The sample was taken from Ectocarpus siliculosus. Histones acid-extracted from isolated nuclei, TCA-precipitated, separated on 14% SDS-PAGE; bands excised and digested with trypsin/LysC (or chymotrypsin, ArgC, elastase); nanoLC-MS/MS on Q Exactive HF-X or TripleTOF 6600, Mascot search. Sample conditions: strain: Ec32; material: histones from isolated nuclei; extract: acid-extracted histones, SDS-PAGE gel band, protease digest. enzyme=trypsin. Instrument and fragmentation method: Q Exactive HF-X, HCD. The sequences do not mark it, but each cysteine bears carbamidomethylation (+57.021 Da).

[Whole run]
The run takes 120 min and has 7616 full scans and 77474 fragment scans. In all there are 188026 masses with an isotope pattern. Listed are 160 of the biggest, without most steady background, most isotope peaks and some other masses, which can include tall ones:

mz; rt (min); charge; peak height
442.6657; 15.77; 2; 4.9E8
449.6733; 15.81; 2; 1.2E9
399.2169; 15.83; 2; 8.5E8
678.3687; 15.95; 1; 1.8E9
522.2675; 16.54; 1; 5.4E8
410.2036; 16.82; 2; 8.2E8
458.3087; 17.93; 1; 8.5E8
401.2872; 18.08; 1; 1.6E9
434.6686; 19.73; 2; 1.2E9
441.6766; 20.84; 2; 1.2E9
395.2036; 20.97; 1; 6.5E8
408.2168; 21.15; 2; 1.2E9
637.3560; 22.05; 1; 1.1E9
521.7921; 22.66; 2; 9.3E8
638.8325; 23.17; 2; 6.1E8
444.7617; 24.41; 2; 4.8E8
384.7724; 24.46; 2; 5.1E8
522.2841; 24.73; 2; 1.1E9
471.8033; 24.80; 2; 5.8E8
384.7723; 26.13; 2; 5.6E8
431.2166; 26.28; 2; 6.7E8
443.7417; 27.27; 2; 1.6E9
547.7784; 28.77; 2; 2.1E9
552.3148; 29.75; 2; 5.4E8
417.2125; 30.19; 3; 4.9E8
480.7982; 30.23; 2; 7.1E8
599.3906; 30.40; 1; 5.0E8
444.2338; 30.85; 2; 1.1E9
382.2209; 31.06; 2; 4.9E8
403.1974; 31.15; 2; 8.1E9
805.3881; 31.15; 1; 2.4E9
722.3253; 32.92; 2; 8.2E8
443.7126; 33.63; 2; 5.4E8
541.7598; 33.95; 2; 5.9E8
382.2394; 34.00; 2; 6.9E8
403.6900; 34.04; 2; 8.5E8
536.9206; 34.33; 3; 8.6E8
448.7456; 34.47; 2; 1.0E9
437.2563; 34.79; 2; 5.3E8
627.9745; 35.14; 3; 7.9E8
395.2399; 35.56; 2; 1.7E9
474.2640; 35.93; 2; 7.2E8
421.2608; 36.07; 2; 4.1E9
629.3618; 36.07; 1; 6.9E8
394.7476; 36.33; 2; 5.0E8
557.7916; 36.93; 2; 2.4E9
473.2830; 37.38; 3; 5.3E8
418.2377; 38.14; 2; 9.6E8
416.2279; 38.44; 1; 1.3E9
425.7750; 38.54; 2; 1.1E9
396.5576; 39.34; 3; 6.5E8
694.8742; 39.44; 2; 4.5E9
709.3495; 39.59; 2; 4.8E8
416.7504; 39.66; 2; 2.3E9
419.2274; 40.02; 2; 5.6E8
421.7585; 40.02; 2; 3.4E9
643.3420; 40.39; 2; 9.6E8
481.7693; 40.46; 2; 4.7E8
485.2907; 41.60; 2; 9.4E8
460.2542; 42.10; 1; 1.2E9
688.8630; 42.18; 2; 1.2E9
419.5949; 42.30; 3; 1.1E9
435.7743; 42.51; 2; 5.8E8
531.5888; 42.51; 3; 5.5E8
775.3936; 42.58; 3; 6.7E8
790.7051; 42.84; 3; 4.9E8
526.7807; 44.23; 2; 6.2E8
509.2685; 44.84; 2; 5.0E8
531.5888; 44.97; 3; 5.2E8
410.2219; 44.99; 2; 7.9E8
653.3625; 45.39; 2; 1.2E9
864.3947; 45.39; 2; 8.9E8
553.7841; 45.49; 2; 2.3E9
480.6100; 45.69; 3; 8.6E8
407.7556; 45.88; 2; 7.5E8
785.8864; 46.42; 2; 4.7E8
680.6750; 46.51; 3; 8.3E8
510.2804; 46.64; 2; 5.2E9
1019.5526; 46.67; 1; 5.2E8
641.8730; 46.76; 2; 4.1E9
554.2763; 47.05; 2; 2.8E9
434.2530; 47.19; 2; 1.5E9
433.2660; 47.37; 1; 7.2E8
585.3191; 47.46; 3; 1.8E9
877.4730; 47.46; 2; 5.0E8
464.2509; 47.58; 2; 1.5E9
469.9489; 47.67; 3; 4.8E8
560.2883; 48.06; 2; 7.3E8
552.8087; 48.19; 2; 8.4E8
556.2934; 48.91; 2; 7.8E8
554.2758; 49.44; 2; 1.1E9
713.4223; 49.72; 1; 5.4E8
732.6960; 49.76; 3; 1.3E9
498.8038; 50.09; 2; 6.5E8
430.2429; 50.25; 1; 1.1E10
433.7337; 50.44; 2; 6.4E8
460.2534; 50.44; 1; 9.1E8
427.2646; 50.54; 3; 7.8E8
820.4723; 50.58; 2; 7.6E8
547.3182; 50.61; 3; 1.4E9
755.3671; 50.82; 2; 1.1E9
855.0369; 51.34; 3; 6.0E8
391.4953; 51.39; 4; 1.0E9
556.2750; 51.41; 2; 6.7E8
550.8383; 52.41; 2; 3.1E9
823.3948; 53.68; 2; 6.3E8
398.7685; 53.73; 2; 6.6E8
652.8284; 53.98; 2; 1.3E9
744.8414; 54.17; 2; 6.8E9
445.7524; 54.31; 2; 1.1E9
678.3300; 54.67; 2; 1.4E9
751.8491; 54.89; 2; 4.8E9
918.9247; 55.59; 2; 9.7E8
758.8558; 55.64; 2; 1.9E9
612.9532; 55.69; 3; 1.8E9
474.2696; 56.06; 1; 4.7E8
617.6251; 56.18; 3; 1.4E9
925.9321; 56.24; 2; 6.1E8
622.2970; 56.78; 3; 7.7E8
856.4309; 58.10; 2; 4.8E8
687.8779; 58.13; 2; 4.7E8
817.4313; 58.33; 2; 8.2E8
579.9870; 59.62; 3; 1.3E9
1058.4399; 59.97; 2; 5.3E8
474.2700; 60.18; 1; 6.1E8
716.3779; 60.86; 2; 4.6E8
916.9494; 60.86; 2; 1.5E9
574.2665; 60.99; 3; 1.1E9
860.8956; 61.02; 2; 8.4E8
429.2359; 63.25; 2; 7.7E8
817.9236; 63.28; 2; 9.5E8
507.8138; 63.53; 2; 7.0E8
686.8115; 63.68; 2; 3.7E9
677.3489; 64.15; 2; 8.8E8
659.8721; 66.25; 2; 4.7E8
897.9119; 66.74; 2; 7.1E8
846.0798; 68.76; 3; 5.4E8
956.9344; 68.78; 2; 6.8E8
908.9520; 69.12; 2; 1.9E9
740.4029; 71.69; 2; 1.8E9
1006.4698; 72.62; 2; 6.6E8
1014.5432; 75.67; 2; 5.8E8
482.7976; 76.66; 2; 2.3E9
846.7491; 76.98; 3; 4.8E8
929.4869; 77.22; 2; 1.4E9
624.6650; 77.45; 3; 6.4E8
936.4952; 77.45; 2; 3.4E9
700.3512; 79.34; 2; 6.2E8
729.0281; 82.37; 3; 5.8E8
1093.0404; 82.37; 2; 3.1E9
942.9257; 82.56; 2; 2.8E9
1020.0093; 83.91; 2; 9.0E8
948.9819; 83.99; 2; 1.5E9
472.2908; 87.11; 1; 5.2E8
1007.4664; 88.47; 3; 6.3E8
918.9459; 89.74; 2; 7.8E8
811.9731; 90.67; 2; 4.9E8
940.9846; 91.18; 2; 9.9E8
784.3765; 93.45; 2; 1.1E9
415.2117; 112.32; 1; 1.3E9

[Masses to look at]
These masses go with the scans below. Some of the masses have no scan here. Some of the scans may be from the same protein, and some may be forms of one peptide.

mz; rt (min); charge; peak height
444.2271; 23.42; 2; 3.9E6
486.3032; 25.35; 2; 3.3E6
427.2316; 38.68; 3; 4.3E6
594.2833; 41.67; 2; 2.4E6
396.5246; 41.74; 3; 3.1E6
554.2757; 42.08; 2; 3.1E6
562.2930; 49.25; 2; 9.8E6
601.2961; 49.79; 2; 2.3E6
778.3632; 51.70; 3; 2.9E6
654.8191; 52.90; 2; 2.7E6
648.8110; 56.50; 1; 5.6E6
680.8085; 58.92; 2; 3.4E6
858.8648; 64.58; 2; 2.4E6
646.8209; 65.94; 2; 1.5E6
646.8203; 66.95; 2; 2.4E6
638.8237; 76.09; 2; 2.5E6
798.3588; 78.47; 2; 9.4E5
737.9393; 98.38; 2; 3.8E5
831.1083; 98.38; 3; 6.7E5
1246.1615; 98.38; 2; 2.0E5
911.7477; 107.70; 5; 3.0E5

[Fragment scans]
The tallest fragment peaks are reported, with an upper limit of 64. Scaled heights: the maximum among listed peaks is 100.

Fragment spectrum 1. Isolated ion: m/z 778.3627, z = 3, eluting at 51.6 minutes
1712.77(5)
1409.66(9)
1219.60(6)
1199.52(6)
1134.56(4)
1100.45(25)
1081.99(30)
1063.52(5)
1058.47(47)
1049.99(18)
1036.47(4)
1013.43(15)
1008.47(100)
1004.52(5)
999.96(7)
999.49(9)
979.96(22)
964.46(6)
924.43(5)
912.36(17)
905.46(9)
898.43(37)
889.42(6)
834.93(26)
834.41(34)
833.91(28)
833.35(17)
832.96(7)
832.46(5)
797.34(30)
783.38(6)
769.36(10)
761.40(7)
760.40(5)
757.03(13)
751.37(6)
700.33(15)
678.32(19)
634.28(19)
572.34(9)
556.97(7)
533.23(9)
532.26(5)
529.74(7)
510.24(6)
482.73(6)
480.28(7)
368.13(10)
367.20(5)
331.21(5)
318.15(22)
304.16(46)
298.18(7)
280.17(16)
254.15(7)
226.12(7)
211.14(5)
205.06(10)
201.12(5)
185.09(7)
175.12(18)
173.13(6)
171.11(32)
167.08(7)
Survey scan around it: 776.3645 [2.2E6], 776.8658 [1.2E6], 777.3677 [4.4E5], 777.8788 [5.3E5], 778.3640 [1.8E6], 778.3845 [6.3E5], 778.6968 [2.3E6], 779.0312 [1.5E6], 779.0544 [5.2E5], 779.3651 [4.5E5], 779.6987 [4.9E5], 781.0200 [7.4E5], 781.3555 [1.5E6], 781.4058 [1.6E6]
Candidate peptides: {"GIM[+15.9949]GYETRPLVSTDYTNDER": 0.99}
Source protein: Glyceraldehyde-3-phosphate dehydrogenase (Esi_0090_0074, D8LTZ6)
Annotated peaks:
ion	m/z
y1	175.12
y2	304.16
y4	533.23
y5	634.28
y6	797.34
y7	912.36
y8	1013.43
y9	1100.45
y10	1199.52
y12	1409.66
y13 2+	783.38
y14 2+	833.91
y15 2+	898.43
y16 2+	979.96
y17 2+	1008.47
y18 2+	1081.99
b2	171.11
b3	318.15
b8	924.43
b10	1134.56
y15-H2O 2+	889.42
y17-NH3 2+	999.96
y18-CH4SO 2+	1049.99
b3-CH4SO	254.15
parent-CH4SO 3+	757.03
int. M[+15.9949]G	205.06
int. PL	211.14
int. M[+15.9949]GY	368.13
y14 2+ iso1	834.41

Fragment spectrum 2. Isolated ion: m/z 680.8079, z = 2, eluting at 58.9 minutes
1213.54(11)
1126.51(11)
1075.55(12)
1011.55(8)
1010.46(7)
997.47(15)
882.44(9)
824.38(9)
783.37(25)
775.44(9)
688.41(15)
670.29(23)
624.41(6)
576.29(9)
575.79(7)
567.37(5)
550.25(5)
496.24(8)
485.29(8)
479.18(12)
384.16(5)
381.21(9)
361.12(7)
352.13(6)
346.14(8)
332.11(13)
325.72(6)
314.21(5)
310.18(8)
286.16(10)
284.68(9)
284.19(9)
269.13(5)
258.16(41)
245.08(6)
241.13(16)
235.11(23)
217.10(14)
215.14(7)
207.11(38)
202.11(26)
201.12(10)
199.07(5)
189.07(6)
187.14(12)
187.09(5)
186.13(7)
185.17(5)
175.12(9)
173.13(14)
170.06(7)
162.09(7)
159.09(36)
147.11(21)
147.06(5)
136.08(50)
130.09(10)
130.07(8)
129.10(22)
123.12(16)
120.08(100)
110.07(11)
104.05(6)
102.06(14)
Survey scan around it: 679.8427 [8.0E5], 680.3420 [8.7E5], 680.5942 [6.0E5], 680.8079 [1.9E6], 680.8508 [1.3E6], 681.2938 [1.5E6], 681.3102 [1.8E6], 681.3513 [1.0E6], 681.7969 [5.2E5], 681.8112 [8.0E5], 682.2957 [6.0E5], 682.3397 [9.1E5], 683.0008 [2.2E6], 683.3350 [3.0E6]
Candidate peptides: no peptide assigned

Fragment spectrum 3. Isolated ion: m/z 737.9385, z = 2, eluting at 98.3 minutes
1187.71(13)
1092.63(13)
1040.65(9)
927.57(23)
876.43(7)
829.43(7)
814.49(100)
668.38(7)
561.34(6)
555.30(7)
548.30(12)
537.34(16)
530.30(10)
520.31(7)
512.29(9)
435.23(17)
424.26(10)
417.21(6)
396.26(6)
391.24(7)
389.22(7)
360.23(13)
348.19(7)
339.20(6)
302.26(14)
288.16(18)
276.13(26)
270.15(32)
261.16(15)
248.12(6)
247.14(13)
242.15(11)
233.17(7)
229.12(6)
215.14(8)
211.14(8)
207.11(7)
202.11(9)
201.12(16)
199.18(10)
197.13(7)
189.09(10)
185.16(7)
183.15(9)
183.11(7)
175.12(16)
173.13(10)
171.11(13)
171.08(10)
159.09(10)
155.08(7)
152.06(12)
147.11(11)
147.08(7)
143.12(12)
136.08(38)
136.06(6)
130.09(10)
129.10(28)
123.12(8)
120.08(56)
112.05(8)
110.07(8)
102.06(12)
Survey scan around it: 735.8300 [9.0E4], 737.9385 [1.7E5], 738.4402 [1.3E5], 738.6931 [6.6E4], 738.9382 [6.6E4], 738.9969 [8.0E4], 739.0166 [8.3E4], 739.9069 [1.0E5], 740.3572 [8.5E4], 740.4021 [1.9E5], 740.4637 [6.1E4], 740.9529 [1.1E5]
Candidate peptides: {"STVFLIPGVGLLMK": 0.99}
Source protein: 1-acyl-sn-glycerol-3-phosphate acyltransferase (Esi_0070_0047, D8LS64)
Annotated peaks:
ion	m/z
y1	147.11
y3	391.24
y5	561.34
y8	814.49
y9	927.57
y10	1040.65
y11	1187.71
b2	189.09
b3	288.16
b4	435.23
b5	548.30
y1-H2O	129.10
y1-NH3	130.09
b2-H2O	171.08
b3-H2O	270.15
b4-H2O	417.21
b5-H2O	530.30
a5	520.31
int. GL-CO	143.12
int. PG	155.08
int. GL	171.11
int. TV-CO	173.13
int. TV-H2O	183.11
int. IP-CO	183.15
int. TV	201.12
int. IP	211.14
int. FL-CO	233.17
int. VF	247.14
int. FL	261.16
int. TVF	348.19
int. VFL	360.23
int. PGVGL	424.26
int. PGVGLL	537.34
imm(F)	120.08

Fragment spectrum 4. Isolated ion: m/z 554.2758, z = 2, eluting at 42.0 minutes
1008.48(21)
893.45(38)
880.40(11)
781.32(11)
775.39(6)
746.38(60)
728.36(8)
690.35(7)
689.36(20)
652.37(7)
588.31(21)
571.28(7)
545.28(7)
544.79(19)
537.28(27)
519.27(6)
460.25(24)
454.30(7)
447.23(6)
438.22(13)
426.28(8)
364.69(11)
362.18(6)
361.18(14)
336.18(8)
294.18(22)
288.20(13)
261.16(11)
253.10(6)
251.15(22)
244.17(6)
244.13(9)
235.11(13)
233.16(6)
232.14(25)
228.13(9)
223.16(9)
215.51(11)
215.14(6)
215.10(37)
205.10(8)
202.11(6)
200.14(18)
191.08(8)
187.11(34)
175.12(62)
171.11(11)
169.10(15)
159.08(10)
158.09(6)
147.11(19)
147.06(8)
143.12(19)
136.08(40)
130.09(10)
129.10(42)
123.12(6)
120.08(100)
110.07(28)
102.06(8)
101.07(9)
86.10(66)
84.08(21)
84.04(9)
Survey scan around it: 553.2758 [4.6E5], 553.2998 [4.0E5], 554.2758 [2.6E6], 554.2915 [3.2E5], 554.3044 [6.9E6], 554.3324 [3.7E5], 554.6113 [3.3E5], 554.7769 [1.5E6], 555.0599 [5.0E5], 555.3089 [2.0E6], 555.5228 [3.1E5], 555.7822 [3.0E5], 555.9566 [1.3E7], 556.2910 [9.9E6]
Candidate peptides: {"VDFGTQVEGR": 0.99}
Source protein: Methionine aminopeptidase 2 (Esi_0000_0223, D8LB38)
Annotated peaks:
ion	m/z
y1	175.12
y2	232.14
y3	361.18
y4	460.25
y5	588.31
y6	689.36
y7	746.38
y8	893.45
y8 2+	447.23
y9	1008.48
b2	215.10
y1-NH3	158.09
y5-NH3	571.28
y6-H2O 2+	336.18
y7-H2O 2+	364.69
y8-H2O 2+	438.22
a2	187.11
int. GT	159.08
int. QV-CO	200.14
int. FG	205.10
int. QV	228.13
imm(E-H2O)	84.04
imm(Q)	101.07
imm(E)	102.06
imm(F)	120.08

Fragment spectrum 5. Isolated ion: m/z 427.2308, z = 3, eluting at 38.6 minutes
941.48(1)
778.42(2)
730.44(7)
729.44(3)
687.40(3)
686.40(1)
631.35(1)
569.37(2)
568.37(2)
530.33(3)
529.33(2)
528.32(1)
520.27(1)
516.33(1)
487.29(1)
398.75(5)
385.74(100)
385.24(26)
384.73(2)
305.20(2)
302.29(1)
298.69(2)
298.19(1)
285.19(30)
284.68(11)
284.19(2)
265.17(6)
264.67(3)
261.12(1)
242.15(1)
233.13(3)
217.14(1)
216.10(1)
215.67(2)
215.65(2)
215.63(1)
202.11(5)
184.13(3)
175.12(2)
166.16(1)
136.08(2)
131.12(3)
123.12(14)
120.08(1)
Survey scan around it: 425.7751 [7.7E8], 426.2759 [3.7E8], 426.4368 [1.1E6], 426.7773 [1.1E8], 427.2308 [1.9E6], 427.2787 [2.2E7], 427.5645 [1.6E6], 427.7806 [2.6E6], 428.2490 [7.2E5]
Candidate peptides: {"LQPYFDGGVKR": 0.90}
Source protein: Glyceraldehyde-3-phosphate dehydrogenase (Esi_0090_0074, D8LTZ6)
Annotated peaks:
ion	m/z
y1	175.12
y5	516.33
y6	631.35
y7	778.42
y8	941.48
b2	242.15
imm(F)	120.08
imm(Y)	136.08

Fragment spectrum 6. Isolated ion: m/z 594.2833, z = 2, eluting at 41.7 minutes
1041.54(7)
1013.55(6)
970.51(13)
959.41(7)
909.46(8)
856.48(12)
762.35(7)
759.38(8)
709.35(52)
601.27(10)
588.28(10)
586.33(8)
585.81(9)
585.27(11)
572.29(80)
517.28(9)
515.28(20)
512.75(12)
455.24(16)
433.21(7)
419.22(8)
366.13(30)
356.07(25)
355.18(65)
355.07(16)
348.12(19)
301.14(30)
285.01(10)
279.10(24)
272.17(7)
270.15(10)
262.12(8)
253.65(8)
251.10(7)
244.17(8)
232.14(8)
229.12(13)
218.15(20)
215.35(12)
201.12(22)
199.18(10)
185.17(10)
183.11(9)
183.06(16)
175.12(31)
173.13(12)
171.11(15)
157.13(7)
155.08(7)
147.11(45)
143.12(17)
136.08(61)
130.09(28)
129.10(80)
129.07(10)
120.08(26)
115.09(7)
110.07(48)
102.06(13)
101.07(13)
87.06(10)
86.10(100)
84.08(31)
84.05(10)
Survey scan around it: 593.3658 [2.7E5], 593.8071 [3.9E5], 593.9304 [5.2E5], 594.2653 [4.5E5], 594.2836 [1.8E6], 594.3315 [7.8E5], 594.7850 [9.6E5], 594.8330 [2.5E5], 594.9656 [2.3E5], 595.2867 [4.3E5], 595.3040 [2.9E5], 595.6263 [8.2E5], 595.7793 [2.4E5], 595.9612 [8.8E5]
Candidate peptides: {"YDSIHGPWGR": 0.99}
Source protein: Glyceraldehyde-3-phosphate dehydrogenase (Esi_0090_0074, D8LTZ6)
Annotated peaks:
ion	m/z
y1	175.12
y2	232.14
y4	515.28
y5	572.29
y6	709.35
y6 2+	355.18
y8	909.46
y8 2+	455.24
y9 2+	512.75
b2	279.10
b3	366.13
b3-H2O	348.12
a2	251.10
int. GP	155.08
int. SI-CO	173.13
int. SI-H2O	183.11
int. SI	201.12
imm(L/I)	86.10
imm(H)	110.07
imm(Y)	136.08

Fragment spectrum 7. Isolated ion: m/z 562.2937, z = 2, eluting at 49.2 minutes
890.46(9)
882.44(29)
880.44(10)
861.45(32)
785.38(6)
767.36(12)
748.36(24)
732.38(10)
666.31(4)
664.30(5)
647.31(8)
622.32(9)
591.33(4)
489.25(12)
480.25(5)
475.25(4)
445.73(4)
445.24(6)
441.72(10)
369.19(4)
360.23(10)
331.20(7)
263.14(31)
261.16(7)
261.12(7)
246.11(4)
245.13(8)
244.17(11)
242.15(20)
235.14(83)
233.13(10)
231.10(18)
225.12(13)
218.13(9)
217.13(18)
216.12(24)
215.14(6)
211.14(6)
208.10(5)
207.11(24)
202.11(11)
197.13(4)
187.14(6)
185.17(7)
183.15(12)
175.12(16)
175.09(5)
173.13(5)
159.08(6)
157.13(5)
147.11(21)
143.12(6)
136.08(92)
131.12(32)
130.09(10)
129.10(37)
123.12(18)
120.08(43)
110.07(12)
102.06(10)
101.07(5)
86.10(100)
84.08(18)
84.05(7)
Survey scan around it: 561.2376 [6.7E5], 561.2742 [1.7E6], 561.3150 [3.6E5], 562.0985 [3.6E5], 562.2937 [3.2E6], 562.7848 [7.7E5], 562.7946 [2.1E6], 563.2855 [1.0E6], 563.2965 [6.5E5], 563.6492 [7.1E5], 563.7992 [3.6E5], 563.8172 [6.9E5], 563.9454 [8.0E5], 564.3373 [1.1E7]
Compared with scan 5, the neutral mass is about 156.10 Da lighter. Shared peaks include scan 5's b2. Moved by the same mass: that scan's y5 to 360.23 (y4 here), y6 to 475.25 (y5 here), y7 to 622.32 (y6 here), y8 to 785.38 (y7 here).
Candidate peptides: {"LQPYFDGGVK": 0.99}
Source protein: Glyceraldehyde-3-phosphate dehydrogenase (Esi_0090_0074, D8LTZ6)
Annotated peaks:
ion	m/z
y1	147.11
y4	360.23
y5	475.25
y6	622.32
y7	785.38
y8	882.44
y8 2+	441.72
b2	242.15
y1-H2O	129.10
y1-NH3	130.09
b2-NH3	225.12
imm(Q-NH3)	84.05
imm(K-NH3)	84.08
imm(L/I)	86.10
imm(Q)	101.07
imm(F)	120.08
imm(Y)	136.08

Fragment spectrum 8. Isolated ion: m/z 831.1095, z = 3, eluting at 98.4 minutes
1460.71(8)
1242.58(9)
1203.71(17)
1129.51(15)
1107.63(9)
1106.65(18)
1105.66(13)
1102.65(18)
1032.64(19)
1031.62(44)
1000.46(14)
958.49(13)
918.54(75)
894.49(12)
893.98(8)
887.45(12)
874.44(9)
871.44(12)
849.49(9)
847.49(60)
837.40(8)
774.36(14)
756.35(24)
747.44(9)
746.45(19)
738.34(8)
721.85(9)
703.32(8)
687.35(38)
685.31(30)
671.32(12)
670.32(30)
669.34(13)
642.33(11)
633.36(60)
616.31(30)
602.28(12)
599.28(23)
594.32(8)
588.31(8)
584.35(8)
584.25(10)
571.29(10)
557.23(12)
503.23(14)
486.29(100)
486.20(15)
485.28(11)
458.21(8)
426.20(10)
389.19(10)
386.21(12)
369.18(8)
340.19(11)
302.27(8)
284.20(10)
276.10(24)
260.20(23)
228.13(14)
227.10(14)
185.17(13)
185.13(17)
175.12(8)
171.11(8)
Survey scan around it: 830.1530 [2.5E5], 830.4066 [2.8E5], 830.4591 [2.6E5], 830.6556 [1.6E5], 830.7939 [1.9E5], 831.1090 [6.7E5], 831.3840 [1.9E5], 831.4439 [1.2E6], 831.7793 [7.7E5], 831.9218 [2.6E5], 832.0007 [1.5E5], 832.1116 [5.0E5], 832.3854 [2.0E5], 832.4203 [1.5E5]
Candidate peptides: {"SGMLNLAPTSTGSATAIATIFPELK": 0.99}
Source protein: Glyceraldehyde-3-phosphate dehydrogenase (Esi_0090_0074, D8LTZ6)
Annotated peaks:
ion	m/z
y2	260.20
y4	486.29
y5	633.36
y6	746.45
y7	847.49
y8	918.54
y9	1031.62
y10	1102.65
y11	1203.71
b3	276.10
b4	389.19
b5	503.23
b6	616.31
b7	687.35
b16	1460.71
y18-H2O 2+	893.98
b5-NH3	486.20
b6-NH3	599.28
b7-H2O	669.34
b7-NH3	670.32
int. LA	185.13
int. PE	227.10
int. LN	228.13
int. PEL	340.19

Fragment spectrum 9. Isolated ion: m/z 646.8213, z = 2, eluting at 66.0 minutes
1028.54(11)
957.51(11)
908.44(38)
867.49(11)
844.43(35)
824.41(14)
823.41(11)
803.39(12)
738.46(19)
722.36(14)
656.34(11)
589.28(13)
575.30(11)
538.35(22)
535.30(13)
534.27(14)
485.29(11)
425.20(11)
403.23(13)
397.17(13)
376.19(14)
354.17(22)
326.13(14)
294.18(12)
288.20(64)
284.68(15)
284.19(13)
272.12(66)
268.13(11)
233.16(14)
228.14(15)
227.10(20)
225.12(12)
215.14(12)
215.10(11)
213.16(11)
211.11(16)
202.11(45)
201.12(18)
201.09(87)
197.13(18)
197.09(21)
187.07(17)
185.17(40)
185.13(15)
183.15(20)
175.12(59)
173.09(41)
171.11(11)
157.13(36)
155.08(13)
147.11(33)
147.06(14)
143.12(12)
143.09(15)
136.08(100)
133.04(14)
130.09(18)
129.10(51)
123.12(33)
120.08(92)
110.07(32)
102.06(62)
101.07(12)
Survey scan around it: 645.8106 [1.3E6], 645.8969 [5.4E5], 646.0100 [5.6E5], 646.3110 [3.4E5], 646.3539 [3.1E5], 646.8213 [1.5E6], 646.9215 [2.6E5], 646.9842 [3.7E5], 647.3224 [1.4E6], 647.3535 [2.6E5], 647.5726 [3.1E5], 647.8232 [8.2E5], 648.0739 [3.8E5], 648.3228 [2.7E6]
Candidate peptides: {"AEAINM[+15.9949]LMDLR": 0.98}
Source protein: Peptidyl-prolyl cis-trans isomerase (Esi_0038_0163, D8LM37)
Annotated peaks:
ion	m/z
y1	175.12
y2	288.20
y3	403.23
y4	534.27
y7	908.44
b2	201.09
b3	272.12
y7-CH4SO	844.43
y8-CH4SO	957.51
a2	173.09
imm(E)	102.06

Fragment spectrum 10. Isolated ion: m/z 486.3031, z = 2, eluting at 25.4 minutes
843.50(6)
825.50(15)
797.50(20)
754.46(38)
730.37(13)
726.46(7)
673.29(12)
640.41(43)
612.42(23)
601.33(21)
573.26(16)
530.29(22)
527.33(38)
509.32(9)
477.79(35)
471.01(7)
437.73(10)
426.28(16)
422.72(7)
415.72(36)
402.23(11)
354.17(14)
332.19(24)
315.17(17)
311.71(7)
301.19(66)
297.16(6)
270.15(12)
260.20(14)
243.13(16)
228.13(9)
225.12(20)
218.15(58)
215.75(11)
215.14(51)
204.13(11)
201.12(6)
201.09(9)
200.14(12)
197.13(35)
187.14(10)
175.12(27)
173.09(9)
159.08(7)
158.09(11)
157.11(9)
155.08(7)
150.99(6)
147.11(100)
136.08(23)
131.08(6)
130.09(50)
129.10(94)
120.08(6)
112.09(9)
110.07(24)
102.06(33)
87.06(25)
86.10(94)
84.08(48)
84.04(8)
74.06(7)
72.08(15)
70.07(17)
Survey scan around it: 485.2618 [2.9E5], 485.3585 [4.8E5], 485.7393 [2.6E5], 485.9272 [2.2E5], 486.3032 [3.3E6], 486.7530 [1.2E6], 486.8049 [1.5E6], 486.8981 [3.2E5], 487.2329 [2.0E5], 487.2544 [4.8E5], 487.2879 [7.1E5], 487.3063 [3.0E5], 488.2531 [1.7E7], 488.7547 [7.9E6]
Candidate peptides: {"RVAVTINAK": 0.99}
Source protein: Glyceraldehyde-3-phosphate dehydrogenase (Esi_0090_0074, D8LTZ6)
Annotated peaks:
ion	m/z
y1	147.11
y2	218.15
y3	332.19
b4	426.28
b5	527.33
b6	640.41
b7	754.46
b8	825.50
y1-H2O	129.10
y1-NH3	130.09
y2-H2O	200.14
y2-NH3	201.12
y3-NH3	315.17
b5-H2O	509.32
b6-H2O 2+	311.71
a6	612.42
a7	726.46
a8	797.50
parent-NH3 2+	477.79
int. TI-CO	187.14
int. TI-H2O	197.13
int. TI	215.14
int. IN	228.13
imm(V)	72.08
imm(T)	74.06
imm(K-NH3)	84.08
imm(L/I)	86.10
imm(N)	87.06
imm(R-NH3)	112.09
Looks chimeric with: ELEAGATPGK (2+, m/z 486.75): y2 204.13, b2 243.13, y3 301.19, y4 402.23, y6 530.29, y7 601.33, y8 730.37

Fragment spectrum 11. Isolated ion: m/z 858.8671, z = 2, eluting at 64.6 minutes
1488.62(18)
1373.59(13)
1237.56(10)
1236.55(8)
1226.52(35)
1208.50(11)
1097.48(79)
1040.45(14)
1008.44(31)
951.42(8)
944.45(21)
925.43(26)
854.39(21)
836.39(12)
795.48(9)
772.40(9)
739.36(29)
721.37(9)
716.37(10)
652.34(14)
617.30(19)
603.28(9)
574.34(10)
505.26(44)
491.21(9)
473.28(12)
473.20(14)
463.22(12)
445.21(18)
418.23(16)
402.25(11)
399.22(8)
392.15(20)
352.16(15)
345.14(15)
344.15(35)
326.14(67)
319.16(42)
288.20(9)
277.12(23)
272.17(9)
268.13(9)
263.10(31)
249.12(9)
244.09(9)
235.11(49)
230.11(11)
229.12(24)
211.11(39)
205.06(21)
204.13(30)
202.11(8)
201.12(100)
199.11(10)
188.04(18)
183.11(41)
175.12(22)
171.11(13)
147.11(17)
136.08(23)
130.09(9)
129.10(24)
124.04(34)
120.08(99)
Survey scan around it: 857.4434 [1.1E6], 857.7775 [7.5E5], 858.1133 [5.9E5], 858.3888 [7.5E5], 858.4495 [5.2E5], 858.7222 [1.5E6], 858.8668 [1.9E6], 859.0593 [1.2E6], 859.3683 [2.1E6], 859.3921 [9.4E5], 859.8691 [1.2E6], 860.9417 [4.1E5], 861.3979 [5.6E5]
Candidate peptides: {"EVDFEGDADSFSVDGK": 0.99}
Source protein: Glyceraldehyde-3-phosphate dehydrogenase (Esi_0090_0074, D8LTZ6)
Annotated peaks:
ion	m/z
y1	147.11
y2	204.13
y3	319.16
y4	418.23
y5	505.26
y6	652.34
y7	739.36
y8	854.39
y9	925.43
y9 2+	463.22
y10	1040.45
y11	1097.48
y12	1226.52
y13	1373.59
y14	1488.62
b2	229.12
b3	344.15
b4	491.21
y1-H2O	129.10
y1-NH3	130.09
y12-H2O	1208.50
b2-H2O	211.11
b3-H2O	326.14
b4-H2O	473.20
a2	201.12
int. SF	235.11
int. GDA	244.09
int. FE-CO	249.12
int. DF	263.10
int. FE	277.12
int. DFE	392.15
imm(F)	120.08

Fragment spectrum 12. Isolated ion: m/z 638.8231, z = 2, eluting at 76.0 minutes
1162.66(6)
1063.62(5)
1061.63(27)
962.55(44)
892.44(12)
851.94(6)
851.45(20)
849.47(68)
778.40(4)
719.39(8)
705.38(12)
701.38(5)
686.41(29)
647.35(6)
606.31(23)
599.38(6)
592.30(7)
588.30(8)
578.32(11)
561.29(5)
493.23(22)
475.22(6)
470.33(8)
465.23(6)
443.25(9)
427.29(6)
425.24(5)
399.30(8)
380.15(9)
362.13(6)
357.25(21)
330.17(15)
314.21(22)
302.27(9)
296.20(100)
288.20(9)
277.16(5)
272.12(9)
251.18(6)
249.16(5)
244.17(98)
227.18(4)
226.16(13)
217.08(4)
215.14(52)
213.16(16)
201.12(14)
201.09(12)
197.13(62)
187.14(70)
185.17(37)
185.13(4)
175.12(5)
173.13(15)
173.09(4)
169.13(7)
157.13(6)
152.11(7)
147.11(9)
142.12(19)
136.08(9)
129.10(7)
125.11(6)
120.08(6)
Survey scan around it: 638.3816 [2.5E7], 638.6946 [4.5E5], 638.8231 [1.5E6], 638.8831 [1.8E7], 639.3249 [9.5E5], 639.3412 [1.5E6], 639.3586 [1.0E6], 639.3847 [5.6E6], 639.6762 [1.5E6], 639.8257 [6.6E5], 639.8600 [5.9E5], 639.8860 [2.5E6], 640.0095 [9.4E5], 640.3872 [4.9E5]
Relative to scan 9, the neutral mass is about 16.00 Da lighter. Recurring here: scan 9's b2, b3, y1 and y2. Moved by the same mass: scan 9's y7 to 892.44.
Candidate peptides: {"AEAINMLMDLR": 0.90}
Source protein: Peptidyl-prolyl cis-trans isomerase (Esi_0038_0163, D8LM37)
Annotated peaks:
ion	m/z
y1	175.12
y2	288.20
y5	647.35
y6	778.40
y7	892.44
b2	201.09
b3	272.12
a2	173.09
Looks chimeric with: LTVIYSELLPK (2+, m/z 638.38): y1 147.11, b2 215.14, y2 244.17, b3 314.21, y3 357.25, b4 427.29, y4 470.33, y5 599.38, y6 686.41, y7 849.47, y8 962.55, y9 1061.63

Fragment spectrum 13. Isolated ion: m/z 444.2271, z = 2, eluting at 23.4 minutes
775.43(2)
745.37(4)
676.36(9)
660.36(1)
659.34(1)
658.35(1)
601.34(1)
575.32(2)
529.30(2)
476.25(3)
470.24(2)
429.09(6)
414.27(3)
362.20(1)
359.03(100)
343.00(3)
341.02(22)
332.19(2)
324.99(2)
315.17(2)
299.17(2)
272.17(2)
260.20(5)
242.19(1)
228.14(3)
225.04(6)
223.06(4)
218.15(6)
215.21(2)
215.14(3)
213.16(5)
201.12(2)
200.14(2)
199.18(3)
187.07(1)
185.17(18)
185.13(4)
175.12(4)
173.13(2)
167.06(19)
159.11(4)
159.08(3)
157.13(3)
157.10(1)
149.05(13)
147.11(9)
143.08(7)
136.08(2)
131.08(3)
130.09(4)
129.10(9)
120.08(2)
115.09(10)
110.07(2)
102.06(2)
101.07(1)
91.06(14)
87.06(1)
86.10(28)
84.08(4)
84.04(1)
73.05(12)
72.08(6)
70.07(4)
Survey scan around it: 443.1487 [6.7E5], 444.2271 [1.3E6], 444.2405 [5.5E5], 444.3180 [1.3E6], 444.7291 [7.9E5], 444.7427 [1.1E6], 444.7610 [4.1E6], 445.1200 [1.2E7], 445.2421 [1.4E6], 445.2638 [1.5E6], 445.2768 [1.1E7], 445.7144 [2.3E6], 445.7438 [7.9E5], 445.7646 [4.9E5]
Candidate peptides: {"AASEDGPLK": 0.99}
Source protein: Glyceraldehyde-3-phosphate dehydrogenase (Esi_0090_0074, D8LTZ6)
Annotated peaks:
ion	m/z
y1	147.11
y2	260.20
y4	414.27
y5	529.30
y7	745.37
b2	143.08
y1-H2O	129.10
y1-NH3	130.09
y2-H2O	242.19
a2	115.09
imm(P)	70.07
imm(E-H2O)	84.04
imm(K-NH3)	84.08
imm(L/I)	86.10
imm(E)	102.06
Looks chimeric with: IVTVNNTK (2+, m/z 444.76): b2 213.16, y3 362.20, y4 476.25, y5 575.32, y6 676.36

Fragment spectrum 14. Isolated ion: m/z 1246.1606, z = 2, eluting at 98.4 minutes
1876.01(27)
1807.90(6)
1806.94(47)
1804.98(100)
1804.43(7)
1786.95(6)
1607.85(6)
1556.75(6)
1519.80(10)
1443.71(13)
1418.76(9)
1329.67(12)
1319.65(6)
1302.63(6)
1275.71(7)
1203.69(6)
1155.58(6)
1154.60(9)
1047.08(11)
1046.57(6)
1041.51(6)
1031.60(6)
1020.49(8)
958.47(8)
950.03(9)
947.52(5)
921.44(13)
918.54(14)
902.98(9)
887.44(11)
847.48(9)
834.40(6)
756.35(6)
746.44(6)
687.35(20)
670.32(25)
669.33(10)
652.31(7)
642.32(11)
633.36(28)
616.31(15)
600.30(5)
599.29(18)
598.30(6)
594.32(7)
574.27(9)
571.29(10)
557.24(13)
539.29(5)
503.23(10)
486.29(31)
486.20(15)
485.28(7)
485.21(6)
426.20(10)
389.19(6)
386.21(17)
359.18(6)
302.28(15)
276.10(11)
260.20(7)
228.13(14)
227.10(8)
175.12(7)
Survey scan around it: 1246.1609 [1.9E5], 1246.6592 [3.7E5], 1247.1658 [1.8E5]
Same neutral mass as scan 8, in a different charge state and at about the same time. Recurring here: that scan's y2, y4, y5, y6, y7, y8, y9 and y11.
Candidate peptides: {"SGMLNLAPTSTGSATAIATIFPELK": 0.99}
Source protein: Glyceraldehyde-3-phosphate dehydrogenase (Esi_0090_0074, D8LTZ6)
Annotated peaks:
ion	m/z
y2	260.20
y4	486.29
y5	633.36
y6	746.44
y7	847.48
y8	918.54
y9	1031.60
y11	1203.69
y18	1804.98
y18 2+	902.98
y19	1876.01
b3	276.10
b4	389.19
b5	503.23
b6	616.31
b7	687.35
y18-H2O	1786.95
b5-H2O	485.21
b5-NH3	486.20
b6-H2O	598.30
b6-NH3	599.29
b7-H2O	669.33
b7-NH3	670.32
b17-NH3	1556.75
int. PE	227.10
int. LN	228.13
int. MLN	359.18

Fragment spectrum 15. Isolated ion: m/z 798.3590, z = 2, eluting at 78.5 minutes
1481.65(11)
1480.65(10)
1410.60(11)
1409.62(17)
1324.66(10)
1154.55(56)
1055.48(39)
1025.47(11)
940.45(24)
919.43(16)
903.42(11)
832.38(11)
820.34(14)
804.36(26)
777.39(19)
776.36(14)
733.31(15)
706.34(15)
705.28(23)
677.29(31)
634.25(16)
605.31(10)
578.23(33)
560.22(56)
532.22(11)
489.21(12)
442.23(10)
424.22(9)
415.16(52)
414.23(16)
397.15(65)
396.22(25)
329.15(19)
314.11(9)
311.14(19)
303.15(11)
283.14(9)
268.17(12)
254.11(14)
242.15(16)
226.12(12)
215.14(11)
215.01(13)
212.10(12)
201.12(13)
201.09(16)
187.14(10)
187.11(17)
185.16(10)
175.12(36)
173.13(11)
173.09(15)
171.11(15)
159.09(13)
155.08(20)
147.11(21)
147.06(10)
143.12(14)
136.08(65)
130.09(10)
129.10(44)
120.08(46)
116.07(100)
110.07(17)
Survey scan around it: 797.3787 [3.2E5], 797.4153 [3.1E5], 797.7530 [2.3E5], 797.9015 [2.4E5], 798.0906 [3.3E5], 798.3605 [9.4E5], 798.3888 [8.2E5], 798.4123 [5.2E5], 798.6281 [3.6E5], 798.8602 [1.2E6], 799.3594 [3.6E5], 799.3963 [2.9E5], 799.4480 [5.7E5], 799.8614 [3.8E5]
Candidate peptides: no confident match
Several fragments fit a peptide of similar m/z: EAAGIVDYATGMLER (2+, m/z 798.39): y1 175.12, b2 201.09, b4 329.15, b5 442.23, y5 605.31, y7 777.39, y8 940.45, y9 1055.48, y10 1154.55, y12 1324.66

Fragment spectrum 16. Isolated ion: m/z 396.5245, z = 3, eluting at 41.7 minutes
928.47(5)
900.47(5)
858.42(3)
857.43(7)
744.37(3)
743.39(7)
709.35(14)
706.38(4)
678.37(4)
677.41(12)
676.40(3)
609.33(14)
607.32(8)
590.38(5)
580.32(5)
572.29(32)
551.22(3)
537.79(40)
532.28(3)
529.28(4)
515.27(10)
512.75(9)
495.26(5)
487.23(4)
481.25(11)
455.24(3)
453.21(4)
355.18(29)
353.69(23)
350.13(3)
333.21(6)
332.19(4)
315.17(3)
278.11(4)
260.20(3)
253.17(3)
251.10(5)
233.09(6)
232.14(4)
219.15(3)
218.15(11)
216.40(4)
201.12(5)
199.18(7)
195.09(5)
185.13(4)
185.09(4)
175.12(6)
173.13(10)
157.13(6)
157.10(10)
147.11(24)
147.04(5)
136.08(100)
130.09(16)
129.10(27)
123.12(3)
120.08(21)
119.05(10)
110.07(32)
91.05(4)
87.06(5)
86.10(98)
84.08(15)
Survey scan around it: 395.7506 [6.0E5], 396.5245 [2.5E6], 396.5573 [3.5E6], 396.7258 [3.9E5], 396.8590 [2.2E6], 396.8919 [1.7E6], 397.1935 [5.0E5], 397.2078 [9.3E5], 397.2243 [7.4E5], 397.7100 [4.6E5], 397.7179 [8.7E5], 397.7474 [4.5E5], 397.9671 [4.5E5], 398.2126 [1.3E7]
Same neutral mass as scan 6, at another charge and at about the same time. Recurring here: that scan's y1, y2, y4, y5, y6, y6 2+, y8 2+ and y9 2+.
Candidate peptides: {"YDSIHGPWGR": 0.99}
Source protein: Glyceraldehyde-3-phosphate dehydrogenase (Esi_0090_0074, D8LTZ6)
Annotated peaks:
ion	m/z
y1	175.12
y2	232.14
y4	515.27
y5	572.29
y6	709.35
y6 2+	355.18
y8 2+	455.24
y9 2+	512.75
a2	251.10
int. SI-CO	173.13
int. HG	195.09
int. SI	201.12
int. DSIH	453.21
imm(L/I)	86.10
imm(H)	110.07
imm(Y)	136.08

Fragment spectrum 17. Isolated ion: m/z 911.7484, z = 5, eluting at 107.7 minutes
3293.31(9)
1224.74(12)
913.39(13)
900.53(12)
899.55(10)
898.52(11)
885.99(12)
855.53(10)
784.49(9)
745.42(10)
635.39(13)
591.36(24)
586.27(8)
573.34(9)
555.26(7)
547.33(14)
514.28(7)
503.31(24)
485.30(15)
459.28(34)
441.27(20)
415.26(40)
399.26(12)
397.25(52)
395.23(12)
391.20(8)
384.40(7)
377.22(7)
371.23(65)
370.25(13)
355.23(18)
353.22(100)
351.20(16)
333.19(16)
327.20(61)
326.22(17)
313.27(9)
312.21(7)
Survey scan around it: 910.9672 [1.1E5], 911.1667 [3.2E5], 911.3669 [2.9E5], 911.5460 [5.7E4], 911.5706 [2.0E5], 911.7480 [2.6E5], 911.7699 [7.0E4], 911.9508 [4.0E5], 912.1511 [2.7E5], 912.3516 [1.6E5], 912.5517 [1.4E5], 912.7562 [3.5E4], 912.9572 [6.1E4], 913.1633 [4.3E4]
Candidate peptides: no confident match

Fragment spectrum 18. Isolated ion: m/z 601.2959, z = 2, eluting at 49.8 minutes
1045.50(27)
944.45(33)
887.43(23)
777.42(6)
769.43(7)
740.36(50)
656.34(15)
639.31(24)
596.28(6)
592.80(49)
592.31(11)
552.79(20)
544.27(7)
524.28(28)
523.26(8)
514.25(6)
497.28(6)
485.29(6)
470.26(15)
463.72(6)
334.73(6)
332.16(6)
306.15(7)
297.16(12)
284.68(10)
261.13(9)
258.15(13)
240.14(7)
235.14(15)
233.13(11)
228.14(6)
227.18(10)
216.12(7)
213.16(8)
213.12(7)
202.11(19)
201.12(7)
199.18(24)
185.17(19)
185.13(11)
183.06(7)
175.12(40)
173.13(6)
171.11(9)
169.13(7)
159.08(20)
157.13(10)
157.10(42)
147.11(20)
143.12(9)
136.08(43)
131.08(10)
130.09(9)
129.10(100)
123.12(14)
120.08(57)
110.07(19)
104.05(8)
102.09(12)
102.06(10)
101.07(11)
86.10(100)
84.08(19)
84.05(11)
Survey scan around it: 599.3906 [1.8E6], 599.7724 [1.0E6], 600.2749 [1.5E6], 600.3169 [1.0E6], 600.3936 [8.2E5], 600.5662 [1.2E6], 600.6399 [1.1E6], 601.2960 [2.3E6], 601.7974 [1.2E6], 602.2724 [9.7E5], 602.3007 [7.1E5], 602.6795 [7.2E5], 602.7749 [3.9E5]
Candidate peptides: {"GVTGFTDSYVR": 0.99}
Source protein: Methionine aminopeptidase 2 (Esi_0000_0223, D8LB38)
Annotated peaks:
ion	m/z
y1	175.12
y4	524.28
y5	639.31
y6	740.36
y7	887.43
y8	944.45
y9	1045.50
b2	157.10
b3	258.15
y8-H2O 2+	463.72
y9-H2O 2+	514.25
b3-H2O	240.14
b4-H2O	297.16
a2	129.10
int. TG-CO	131.08
int. TG	159.08
int. VT-CO	173.13
int. VT	201.12
int. TGF	306.15
imm(F)	120.08
imm(Y)	136.08

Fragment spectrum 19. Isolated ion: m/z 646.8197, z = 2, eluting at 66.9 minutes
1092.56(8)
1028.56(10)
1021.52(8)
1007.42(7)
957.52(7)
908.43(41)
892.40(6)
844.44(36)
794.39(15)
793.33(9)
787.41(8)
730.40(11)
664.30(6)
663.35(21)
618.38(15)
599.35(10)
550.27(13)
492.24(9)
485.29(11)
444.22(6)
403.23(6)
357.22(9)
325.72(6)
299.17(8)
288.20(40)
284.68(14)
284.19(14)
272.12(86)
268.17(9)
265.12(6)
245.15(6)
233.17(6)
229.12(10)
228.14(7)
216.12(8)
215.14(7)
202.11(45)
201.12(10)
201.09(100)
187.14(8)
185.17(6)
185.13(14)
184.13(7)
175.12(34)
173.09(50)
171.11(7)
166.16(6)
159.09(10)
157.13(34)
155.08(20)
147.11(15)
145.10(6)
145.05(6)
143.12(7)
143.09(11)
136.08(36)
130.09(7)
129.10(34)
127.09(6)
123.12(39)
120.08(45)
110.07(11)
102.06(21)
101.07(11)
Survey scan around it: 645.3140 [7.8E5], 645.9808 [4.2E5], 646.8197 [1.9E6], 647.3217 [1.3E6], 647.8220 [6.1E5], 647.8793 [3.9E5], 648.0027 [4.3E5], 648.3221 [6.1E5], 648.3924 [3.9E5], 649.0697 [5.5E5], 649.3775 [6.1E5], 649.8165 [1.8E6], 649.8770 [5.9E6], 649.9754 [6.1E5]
The same precursor as scan 9. A modification may sit on another residue here, which would move the fragments between the two sites. Shared peaks include scan 9's b2, b3, y1, y2, y3 and y7.
Candidate peptides: {"AEAINMLM[+15.9949]DLR": 0.99}
Source protein: Peptidyl-prolyl cis-trans isomerase (Esi_0038_0163, D8LM37)
Annotated peaks:
ion	m/z
y1	175.12
y2	288.20
y3	403.23
y4	550.27
y5	663.35
y6	794.39
y7	908.43
y8	1021.52
y9	1092.56
b2	201.09
b3	272.12
y5-CH4SO	599.35
y6-CH4SO	730.40
y7-CH4SO	844.44
y8-CH4SO	957.52
y9-CH4SO	1028.56
a2	173.09
int. AIN	299.17
imm(E)	102.06

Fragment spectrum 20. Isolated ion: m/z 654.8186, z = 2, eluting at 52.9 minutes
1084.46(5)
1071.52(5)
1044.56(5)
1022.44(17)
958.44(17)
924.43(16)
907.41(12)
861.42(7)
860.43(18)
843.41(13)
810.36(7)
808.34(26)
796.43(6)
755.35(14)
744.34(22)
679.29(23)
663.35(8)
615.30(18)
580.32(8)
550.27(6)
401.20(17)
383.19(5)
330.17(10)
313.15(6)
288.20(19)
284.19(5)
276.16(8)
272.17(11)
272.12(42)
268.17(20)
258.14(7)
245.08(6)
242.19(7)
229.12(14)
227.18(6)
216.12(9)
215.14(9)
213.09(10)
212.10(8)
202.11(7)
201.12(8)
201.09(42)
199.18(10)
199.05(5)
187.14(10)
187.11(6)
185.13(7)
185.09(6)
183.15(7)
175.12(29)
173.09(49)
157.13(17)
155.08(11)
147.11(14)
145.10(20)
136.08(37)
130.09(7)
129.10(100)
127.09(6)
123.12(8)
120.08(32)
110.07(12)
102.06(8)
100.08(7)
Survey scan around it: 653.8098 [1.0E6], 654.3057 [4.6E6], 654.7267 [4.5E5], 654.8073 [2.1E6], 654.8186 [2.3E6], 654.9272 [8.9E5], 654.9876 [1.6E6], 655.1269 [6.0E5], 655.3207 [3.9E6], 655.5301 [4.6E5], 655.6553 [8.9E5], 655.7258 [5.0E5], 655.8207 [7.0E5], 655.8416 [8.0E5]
Relative to scan 9, the neutral mass is about 15.99 Da heavier. Recurring here: scan 9's b2, b3, y1 and y2. Moved by the same mass: that scan's y4 to 550.27, y7 to 924.43.
Candidate peptides: {"AEAINM[+15.9949]LM[+15.9949]DLR": 0.99}
Source protein: Peptidyl-prolyl cis-trans isomerase (Esi_0038_0163, D8LM37)
Annotated peaks:
ion	m/z
y1	175.12
y2	288.20
y4	550.27
y5	663.35
y7	924.43
b2	201.09
b3	272.12
y7-CH4SO	860.43
y7-NH3	907.41
y9-CH4SO	1044.56
a2	173.09
imm(E)	102.06

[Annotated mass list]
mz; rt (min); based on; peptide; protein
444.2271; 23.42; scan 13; AASEDGPLK; Glyceraldehyde-3-phosphate dehydrogenase (D8LTZ6)
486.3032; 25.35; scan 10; RVAVTINAK; Glyceraldehyde-3-phosphate dehydrogenase (D8LTZ6)
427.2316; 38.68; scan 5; LQPYFDGGVKR; Glyceraldehyde-3-phosphate dehydrogenase (D8LTZ6)
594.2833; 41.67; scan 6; YDSIHGPWGR; Glyceraldehyde-3-phosphate dehydrogenase (D8LTZ6)
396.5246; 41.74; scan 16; YDSIHGPWGR; Glyceraldehyde-3-phosphate dehydrogenase (D8LTZ6)
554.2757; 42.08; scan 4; VDFGTQVEGR; Methionine aminopeptidase 2 (D8LB38)
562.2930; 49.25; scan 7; LQPYFDGGVK; Glyceraldehyde-3-phosphate dehydrogenase (D8LTZ6)
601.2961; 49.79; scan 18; GVTGFTDSYVR; Methionine aminopeptidase 2 (D8LB38)
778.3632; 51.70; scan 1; GIM[+15.9949]GYETRPLVSTDYTNDER; Glyceraldehyde-3-phosphate dehydrogenase (D8LTZ6)
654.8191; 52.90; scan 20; AEAINM[+15.9949]LM[+15.9949]DLR; Peptidyl-prolyl cis-trans isomerase (D8LM37)
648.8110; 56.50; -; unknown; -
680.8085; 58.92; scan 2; unknown; -
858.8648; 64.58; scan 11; EVDFEGDADSFSVDGK; Glyceraldehyde-3-phosphate dehydrogenase (D8LTZ6)
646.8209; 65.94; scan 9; AEAINM[+15.9949]LMDLR; Peptidyl-prolyl cis-trans isomerase (D8LM37)
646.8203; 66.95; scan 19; AEAINMLM[+15.9949]DLR; Peptidyl-prolyl cis-trans isomerase (D8LM37)
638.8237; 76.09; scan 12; AEAINMLMDLR; Peptidyl-prolyl cis-trans isomerase (D8LM37)
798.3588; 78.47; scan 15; unknown; -
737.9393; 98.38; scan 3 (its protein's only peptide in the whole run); STVFLIPGVGLLMK; 1-acyl-sn-glycerol-3-phosphate acyltransferase (D8LS64) (rests on one peptide)
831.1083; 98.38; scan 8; SGMLNLAPTSTGSATAIATIFPELK; Glyceraldehyde-3-phosphate dehydrogenase (D8LTZ6)
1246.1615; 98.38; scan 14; SGMLNLAPTSTGSATAIATIFPELK; Glyceraldehyde-3-phosphate dehydrogenase (D8LTZ6)
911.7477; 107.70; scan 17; unknown; -

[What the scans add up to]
- Scans 1, 5, 6, 7, 8, 10, 11, 13, 14 and 16: 8 peptides of Glyceraldehyde-3-phosphate dehydrogenase (Esi_0090_0074, D8LTZ6). These scans cover residues 51-85, 112-122, 209-233 and 272-300 of its 346 residues.
- Scans 4 and 18: 2 peptides of Methionine aminopeptidase 2 (Esi_0000_0223, D8LB38). These scans cover residues 154-164 and 302-311 of its 542 residues.